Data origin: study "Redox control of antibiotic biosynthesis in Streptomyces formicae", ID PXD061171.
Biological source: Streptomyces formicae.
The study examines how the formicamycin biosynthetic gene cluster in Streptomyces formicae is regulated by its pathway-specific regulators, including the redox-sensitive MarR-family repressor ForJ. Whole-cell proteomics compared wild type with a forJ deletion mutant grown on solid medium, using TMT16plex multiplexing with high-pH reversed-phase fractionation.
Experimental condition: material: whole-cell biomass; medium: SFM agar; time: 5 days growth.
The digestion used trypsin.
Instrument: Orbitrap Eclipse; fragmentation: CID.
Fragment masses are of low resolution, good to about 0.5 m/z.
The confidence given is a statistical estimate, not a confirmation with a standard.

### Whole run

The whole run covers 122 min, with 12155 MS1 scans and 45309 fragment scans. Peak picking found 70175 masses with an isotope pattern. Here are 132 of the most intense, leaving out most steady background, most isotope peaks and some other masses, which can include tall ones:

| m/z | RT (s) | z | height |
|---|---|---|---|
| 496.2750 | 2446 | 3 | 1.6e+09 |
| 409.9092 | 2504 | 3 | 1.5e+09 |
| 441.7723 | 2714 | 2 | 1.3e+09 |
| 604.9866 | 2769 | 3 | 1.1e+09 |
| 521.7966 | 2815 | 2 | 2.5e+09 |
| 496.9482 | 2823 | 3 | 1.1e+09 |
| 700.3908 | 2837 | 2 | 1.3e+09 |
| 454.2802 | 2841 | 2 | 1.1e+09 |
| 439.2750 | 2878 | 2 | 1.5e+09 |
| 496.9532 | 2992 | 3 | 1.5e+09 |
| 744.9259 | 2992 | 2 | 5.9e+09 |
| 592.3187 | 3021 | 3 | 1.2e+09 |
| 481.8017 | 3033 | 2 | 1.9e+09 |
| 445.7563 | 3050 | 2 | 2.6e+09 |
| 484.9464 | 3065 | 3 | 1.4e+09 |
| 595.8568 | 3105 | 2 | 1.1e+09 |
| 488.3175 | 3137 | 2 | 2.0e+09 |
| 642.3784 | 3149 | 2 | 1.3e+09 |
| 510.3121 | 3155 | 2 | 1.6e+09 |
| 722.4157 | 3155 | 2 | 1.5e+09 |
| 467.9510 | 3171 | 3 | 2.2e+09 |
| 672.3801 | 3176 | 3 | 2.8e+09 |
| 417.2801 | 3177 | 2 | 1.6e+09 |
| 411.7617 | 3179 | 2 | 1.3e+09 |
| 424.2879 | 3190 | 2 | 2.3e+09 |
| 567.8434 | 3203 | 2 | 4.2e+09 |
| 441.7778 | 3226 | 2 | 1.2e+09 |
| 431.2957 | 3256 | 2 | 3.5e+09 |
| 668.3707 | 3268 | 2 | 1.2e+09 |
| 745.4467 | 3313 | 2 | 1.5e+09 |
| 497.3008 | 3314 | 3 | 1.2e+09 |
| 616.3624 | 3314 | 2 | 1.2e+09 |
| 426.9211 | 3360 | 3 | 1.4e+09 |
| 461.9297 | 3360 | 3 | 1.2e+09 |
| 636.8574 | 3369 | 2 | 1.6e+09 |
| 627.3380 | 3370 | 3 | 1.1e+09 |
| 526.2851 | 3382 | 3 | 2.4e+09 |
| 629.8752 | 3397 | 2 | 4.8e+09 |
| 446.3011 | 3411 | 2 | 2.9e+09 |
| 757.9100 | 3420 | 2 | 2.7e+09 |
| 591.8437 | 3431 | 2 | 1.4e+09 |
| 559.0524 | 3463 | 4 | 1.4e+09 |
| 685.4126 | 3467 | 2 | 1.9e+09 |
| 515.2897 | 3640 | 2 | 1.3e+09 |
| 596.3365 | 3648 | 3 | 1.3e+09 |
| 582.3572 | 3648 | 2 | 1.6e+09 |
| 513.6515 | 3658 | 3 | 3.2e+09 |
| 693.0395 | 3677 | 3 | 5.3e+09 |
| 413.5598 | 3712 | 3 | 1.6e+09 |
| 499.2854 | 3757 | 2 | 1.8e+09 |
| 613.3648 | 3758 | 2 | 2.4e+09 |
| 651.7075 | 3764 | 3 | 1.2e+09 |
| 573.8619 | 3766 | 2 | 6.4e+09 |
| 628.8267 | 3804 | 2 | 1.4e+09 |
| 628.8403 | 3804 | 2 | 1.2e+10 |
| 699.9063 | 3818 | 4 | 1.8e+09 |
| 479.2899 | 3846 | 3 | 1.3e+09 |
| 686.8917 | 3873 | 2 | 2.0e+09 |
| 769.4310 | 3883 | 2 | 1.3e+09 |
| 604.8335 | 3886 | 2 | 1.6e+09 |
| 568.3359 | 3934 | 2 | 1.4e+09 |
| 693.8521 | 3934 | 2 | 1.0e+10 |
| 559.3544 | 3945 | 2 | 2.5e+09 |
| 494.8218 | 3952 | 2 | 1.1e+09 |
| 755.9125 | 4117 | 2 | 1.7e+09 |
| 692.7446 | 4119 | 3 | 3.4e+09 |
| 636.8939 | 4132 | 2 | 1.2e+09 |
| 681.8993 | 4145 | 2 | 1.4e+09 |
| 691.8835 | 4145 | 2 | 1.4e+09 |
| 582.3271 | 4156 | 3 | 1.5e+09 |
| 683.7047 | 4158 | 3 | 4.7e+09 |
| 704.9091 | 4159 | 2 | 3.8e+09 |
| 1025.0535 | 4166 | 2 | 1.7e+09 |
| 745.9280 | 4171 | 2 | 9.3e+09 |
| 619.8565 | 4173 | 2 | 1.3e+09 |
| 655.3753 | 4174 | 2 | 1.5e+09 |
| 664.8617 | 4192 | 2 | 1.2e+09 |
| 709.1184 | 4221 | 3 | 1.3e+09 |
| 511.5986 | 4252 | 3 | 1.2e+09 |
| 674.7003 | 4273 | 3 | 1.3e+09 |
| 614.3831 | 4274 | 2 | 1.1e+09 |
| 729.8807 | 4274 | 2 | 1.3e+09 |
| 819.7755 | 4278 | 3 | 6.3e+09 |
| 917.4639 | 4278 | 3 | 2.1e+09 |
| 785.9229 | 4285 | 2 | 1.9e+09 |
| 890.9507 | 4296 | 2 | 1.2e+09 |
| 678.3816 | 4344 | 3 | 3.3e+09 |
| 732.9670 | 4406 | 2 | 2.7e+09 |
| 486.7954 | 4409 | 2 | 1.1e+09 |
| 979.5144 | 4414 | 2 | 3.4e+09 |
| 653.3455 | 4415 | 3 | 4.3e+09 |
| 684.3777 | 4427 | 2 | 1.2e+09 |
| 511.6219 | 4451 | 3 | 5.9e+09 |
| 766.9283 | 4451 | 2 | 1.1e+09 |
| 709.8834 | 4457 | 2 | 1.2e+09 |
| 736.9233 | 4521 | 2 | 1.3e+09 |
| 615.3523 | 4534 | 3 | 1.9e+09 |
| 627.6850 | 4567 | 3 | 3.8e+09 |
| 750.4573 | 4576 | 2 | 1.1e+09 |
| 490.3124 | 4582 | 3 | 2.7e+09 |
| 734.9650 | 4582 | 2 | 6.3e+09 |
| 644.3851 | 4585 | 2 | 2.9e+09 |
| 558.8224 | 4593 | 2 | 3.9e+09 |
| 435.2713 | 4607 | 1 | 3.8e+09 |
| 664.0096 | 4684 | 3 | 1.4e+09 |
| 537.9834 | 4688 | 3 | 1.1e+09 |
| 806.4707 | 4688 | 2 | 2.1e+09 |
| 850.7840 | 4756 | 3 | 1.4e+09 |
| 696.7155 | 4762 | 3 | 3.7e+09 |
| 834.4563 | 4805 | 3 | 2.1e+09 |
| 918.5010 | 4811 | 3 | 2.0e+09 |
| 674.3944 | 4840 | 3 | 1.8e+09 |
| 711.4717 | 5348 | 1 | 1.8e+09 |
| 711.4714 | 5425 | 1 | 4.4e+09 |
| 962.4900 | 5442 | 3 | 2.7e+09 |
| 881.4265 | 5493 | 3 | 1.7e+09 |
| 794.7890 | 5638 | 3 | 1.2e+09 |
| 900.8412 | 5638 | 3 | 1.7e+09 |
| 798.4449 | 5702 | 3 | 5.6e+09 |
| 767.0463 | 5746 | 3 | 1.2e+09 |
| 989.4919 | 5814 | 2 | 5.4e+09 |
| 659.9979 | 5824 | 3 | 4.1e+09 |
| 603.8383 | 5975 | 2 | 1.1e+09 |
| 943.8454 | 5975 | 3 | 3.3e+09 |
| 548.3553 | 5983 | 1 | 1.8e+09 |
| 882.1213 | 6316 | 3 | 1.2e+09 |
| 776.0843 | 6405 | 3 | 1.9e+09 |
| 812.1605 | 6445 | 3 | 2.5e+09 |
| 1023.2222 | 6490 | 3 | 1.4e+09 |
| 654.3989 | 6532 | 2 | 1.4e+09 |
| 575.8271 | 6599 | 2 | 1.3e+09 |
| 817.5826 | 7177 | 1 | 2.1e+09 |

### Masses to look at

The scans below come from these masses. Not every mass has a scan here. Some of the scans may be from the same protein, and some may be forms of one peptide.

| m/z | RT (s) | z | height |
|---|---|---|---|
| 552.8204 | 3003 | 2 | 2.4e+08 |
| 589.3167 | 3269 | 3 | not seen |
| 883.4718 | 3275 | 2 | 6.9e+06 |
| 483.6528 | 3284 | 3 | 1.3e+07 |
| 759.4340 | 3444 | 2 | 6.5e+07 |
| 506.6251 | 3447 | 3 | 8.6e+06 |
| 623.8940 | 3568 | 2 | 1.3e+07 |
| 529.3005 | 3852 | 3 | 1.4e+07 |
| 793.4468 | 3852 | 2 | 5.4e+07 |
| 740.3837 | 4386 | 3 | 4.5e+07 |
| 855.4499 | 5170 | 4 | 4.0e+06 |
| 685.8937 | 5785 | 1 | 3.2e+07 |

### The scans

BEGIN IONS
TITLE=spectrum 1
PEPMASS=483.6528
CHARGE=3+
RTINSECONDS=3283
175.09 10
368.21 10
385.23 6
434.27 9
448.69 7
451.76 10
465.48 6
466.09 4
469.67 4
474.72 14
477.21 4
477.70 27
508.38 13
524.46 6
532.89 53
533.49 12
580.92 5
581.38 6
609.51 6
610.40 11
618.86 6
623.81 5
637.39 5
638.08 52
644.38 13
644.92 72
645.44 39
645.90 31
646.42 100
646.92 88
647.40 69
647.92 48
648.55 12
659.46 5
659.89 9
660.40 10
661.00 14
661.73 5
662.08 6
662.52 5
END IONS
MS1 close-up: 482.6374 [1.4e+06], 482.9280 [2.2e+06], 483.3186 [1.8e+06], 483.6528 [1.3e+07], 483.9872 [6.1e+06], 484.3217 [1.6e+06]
Proposed peptide: (tmtpro)-EVVK(tmtpro)PLR
Posterior probability: 95%
Runners-up: none found
Explained peaks:
- y1, 175.09
- y3-NH3, 368.21
- y3, 385.23
- b1, 434.27
- prec-H2O+++, 477.70
- y6++, 508.38
- b4++, 532.89
- b5++, 581.38
- b6++, 638.08

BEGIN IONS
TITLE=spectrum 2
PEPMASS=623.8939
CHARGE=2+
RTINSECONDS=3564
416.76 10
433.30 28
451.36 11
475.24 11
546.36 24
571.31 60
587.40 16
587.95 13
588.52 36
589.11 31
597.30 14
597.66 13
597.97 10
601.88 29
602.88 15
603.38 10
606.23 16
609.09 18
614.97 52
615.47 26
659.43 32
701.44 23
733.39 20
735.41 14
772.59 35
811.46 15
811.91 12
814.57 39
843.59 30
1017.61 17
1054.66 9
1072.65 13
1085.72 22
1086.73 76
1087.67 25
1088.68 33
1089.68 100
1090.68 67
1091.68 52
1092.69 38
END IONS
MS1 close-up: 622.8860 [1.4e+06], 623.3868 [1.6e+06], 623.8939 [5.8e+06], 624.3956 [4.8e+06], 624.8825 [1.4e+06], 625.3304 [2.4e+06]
Proposed peptide: (tmtpro)-QIIIATQR
Posterior probability: 99%
Runners-up: none found
Explained peaks:
- b1, 433.30
- y4, 475.24
- b2, 546.36
- y5, 588.52
- prec-H2O++, 614.97
- b3, 659.43
- y6, 701.44
- b4, 772.59
- y7, 814.57
- b5, 843.59
- b7-H2O, 1054.66
- b7, 1072.65

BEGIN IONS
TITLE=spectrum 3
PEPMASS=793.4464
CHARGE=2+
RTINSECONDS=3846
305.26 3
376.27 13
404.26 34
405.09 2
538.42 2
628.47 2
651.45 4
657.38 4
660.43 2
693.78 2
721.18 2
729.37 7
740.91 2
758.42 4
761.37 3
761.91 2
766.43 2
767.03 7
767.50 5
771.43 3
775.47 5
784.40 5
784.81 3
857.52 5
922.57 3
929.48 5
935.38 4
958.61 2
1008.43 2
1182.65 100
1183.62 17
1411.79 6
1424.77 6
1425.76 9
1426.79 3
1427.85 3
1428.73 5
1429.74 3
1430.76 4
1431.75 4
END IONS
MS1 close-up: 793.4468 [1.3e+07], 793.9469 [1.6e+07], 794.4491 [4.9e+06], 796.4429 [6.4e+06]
Proposed peptide: (tmtpro)-VPGVAETPAGLDR
Posterior probability: 99%
Runners-up: none found
Explained peaks:
- a1, 376.27
- b1, 404.26
- b1 isotope, 405.09
- y6, 628.47
- b4, 657.38
- y7, 729.37
- prec-H2O++, 784.40
- b6, 857.52
- y9, 929.48
- b7, 958.61
- y12, 1182.65
- b12, 1411.79

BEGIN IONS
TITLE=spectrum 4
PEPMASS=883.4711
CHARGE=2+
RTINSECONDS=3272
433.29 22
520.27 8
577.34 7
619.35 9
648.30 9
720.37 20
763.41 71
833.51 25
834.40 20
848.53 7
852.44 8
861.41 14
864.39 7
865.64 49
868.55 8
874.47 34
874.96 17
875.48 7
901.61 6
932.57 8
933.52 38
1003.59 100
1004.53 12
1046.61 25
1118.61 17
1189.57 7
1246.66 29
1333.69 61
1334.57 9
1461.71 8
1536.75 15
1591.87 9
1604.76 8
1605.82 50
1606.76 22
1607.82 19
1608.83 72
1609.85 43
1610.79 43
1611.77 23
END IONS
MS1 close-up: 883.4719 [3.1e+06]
Proposed peptide: (tmtpro)-QSGADAVITSASAAGR
Posterior probability: 99%
Runners-up: none found
Explained peaks:
- b1, 433.29
- b2, 520.27
- b3, 577.34
- y7, 619.35
- b4, 648.30
- y8, 720.37
- b5, 763.41
- y9, 833.51
- b6, 834.40
- prec-H2O++, 874.47
- y10, 932.57
- b7, 933.52
- y11, 1003.59
- y11 isotope, 1004.53
- b8, 1046.61
- y12, 1118.61
- y13, 1189.57
- y14, 1246.66
- y15, 1333.69
- y15 isotope, 1334.57
- b15, 1591.87

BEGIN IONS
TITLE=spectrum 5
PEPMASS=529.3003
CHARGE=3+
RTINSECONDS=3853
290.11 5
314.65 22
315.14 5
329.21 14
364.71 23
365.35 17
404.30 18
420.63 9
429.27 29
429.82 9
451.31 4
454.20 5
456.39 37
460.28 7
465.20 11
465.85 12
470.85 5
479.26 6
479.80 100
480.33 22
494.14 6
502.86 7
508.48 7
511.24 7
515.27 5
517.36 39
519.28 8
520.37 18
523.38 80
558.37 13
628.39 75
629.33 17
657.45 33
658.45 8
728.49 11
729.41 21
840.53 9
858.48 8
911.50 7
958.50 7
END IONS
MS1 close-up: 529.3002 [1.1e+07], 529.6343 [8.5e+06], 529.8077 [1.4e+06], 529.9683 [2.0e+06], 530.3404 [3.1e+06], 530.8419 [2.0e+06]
Same neutral mass as scan 3, in a different charge state and at about the same time. Shared peaks include scan 3's b1, b4, b7, y6 and y7.
Proposed peptide: (tmtpro)-VPGVAETPAGLDR
Posterior probability: 99%
Runners-up: none found
Explained peaks:
- y2, 290.11
- y6++, 314.65
- b4++, 329.21
- y7++, 365.35
- b1, 404.30
- b6++, 429.27
- y9-H2O++, 456.39
- y4, 460.28
- y9++, 465.20
- b7-H2O++, 470.85
- b7++, 479.80
- b8-H2O++, 519.28
- prec-H2O+++, 523.38
- b3, 558.37
- y6, 628.39
- y6 isotope, 629.33
- b4, 657.45
- b4 isotope, 658.45
- b5, 728.49
- y7, 729.41
- y8, 858.48
- y9-H2O, 911.50
- b7, 958.50

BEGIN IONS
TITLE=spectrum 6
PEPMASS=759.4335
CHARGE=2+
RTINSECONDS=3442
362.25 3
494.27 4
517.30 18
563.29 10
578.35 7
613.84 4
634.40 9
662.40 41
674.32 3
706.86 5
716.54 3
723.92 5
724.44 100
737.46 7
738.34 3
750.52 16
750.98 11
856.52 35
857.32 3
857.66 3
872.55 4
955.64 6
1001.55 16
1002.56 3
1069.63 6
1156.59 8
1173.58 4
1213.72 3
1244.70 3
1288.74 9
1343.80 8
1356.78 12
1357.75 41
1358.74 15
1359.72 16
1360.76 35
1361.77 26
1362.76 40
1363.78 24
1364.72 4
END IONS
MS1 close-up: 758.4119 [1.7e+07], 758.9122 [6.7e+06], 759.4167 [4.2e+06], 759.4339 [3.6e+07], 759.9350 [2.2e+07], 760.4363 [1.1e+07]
Proposed peptide: (tmtpro)-GSNVPLEATAVR
Posterior probability: 99%
Runners-up: none found
Explained peaks:
- b1, 362.25
- y5, 517.30
- b3, 563.29
- a4, 634.40
- b4, 662.40
- prec-H2O++, 750.52
- y8, 856.52
- b6, 872.55
- y9, 955.64
- b7, 1001.55
- b7 isotope, 1002.56
- y10, 1069.63
- y11 or b9-NH3, 1156.59
- b9, 1173.58
- b10, 1244.70
- b11, 1343.80

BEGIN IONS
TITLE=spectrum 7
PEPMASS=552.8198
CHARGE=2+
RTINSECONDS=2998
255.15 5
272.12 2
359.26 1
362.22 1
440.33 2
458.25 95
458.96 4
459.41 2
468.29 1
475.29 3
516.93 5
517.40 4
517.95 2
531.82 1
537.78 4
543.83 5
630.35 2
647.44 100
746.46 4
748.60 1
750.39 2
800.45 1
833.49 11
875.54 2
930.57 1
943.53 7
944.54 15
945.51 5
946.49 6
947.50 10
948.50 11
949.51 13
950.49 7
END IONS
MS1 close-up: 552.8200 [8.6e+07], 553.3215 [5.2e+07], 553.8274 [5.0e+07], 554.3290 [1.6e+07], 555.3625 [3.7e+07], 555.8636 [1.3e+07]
Proposed peptide: (tmtpro)-GLGDVSPR
Posterior probability: 99%
Runners-up: none found
Explained peaks:
- y2-NH3, 255.15
- y3, 359.26
- b1, 362.22
- y4-H2O, 440.33
- y4, 458.25
- b2, 475.29
- prec-H2O++, 543.83
- b4, 647.44
- b5, 746.46
- b6, 833.49
- b7, 930.57

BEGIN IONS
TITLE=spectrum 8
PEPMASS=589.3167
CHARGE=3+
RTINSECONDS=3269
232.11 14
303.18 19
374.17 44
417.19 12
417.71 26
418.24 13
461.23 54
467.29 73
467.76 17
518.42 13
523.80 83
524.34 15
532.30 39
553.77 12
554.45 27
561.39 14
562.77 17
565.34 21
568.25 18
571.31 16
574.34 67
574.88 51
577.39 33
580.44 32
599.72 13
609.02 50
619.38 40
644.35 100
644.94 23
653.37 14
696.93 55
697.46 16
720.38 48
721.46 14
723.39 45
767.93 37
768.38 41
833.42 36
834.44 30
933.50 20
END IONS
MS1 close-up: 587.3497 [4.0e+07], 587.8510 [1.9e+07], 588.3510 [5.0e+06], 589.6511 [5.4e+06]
The same neutral mass as scan 4, in a different charge state and at about the same time. Recurring here: that scan's b3, b7, y7, y8 and y9.
Proposed peptide: (tmtpro)-QSGADAVITSASAAGR
Posterior probability: 99%
Runners-up: none found
Explained peaks:
- y2, 232.11
- y3, 303.18
- y4, 374.17
- y9++, 417.19
- y5, 461.23
- b8++, 523.80
- y6, 532.30
- b9-H2O++, 565.34
- b9++, 574.34
- b3, 577.39
- b10-H2O++, 609.02
- y7, 619.38
- b11-H2O++, 644.35
- b11++, 653.37
- b12++, 696.93
- y8, 720.38
- y8 isotope, 721.46
- b13-H2O++, 723.39
- b14++, 768.38
- y9, 833.42
- b7, 933.50

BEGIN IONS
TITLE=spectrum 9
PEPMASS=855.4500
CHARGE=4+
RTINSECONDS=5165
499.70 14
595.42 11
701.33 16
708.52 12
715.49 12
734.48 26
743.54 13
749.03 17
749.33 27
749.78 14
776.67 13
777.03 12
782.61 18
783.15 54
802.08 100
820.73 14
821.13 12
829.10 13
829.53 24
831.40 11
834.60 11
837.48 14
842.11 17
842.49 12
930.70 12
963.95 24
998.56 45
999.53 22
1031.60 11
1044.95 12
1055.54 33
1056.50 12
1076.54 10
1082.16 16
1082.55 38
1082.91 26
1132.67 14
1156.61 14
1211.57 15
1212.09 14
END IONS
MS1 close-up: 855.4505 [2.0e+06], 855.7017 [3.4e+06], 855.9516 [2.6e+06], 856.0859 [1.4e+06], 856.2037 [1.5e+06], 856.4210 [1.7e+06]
Proposed peptide: AHDVSAESVLSLRPTVVLADTTTGPAEAVDQIR
Posterior probability: 90%
Runners-up: none found
Explained peaks:
- y6, 701.33
- b15++, 782.61
- y16++, 829.53
- y24+++, 842.11
- b28+++, 930.70
- y9, 998.56
- y9 isotope, 999.53
- y10, 1055.54
- y10 isotope, 1056.50
- b32+++, 1082.55
- y11, 1156.61
- b24++, 1211.57

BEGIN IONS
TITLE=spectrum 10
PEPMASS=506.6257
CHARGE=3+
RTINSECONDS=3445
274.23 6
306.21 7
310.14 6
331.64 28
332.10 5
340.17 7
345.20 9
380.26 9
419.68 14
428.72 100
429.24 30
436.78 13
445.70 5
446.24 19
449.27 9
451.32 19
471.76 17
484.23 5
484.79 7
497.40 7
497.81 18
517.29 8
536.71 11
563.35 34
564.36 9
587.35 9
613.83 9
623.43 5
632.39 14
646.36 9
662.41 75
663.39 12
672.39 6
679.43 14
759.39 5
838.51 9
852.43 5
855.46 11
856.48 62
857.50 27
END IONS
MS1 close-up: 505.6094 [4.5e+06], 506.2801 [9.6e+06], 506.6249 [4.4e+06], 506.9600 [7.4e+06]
The same neutral mass as scan 6, in a different charge state and at about the same time. Recurring here: scan 6's b3, b4, y5 and y8.
Proposed peptide: (tmtpro)-GSNVPLEATAVR
Posterior probability: 99%
Runners-up: none found
Explained peaks:
- y2, 274.23
- y3, 345.20
- y7++, 380.26
- y8++, 428.72
- b6++, 436.78
- y4, 446.24
- b2, 449.27
- y5, 517.29
- b8++, 536.71
- b3, 563.35
- b3 isotope, 564.36
- b9++, 587.35
- b10-H2O++, 613.83
- y6, 646.36
- b4, 662.41
- b4 isotope, 663.39
- b11++, 672.39
- y8-H2O, 838.51
- b6-NH3, 855.46
- y8, 856.48
- y8 isotope, 857.50

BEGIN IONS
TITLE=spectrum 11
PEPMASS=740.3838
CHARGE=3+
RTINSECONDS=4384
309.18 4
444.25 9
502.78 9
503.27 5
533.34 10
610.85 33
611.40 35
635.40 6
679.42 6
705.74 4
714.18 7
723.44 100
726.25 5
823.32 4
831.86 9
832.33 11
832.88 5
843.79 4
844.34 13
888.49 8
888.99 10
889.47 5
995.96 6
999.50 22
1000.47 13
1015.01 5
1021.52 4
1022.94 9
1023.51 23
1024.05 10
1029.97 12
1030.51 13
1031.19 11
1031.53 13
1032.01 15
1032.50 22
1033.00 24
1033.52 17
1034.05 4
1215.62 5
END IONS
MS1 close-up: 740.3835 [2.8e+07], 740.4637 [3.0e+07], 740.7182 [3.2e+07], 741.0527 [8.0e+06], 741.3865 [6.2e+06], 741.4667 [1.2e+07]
Proposed peptide: (tmtpro)-LDRWETDLNTNIPGDR
Posterior probability: 90%
Runners-up: none found
Explained peaks:
- y4, 444.25
- b5++, 502.78
- b2, 533.34
- b7++, 610.85
- b11++, 832.33
- y14++, 844.34
- b12++, 888.49
- y9, 999.50
- y9 isotope, 1000.47
- b15++, 1023.51
- y11, 1215.62

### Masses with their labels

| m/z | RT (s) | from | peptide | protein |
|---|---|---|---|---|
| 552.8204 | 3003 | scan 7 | (tmtpro)-GLGDVSPR | Heme ABC transporter, cell surface heme and hemoprotein receptor HmuT (A0A291Q6W2) |
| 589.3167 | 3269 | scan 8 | (tmtpro)-QSGADAVITSASAAGR | Potassium channel protein (A0A291QCF0) |
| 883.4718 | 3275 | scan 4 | (tmtpro)-QSGADAVITSASAAGR | Potassium channel protein (A0A291QCF0) |
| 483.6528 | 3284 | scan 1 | (tmtpro)-EVVK(tmtpro)PLR | Potassium channel protein (A0A291QCF0) |
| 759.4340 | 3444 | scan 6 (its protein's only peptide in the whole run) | (tmtpro)-GSNVPLEATAVR | TerD domain-containing protein (A0A291Q7K2) (rests on one peptide) |
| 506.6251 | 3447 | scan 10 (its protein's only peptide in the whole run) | (tmtpro)-GSNVPLEATAVR | TerD domain-containing protein (A0A291Q7K2) (rests on one peptide) |
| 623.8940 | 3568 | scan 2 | (tmtpro)-QIIIATQR | Potassium channel protein (A0A291QCF0) |
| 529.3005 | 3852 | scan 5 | (tmtpro)-VPGVAETPAGLDR | Heme ABC transporter, cell surface heme and hemoprotein receptor HmuT (A0A291Q6W2) |
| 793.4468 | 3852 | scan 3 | (tmtpro)-VPGVAETPAGLDR | Heme ABC transporter, cell surface heme and hemoprotein receptor HmuT (A0A291Q6W2) |
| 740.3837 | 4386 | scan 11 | (tmtpro)-LDRWETDLNTNIPGDR | Beta-lactamase (A0A291QG68) |
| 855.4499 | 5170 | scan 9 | AHDVSAESVLSLRPTVVLADTTTGPAEAVDQIR | Heme ABC transporter, cell surface heme and hemoprotein receptor HmuT (A0A291Q6W2) |
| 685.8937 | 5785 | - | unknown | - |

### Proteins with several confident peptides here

- Scans 1, 2, 4 and 8: 3 peptides of Potassium channel protein (KY5_4125, A0A291QCF0). These scans cover residues 28-34, 212-219 and 254-269 of its 365 residues.
- Scans 3, 5, 7 and 9: 3 peptides of Heme ABC transporter, cell surface heme and hemoprotein receptor HmuT (KY5_2270, A0A291Q6W2). These scans cover residues 118-150, 164-171 and 292-304 of its 337 residues.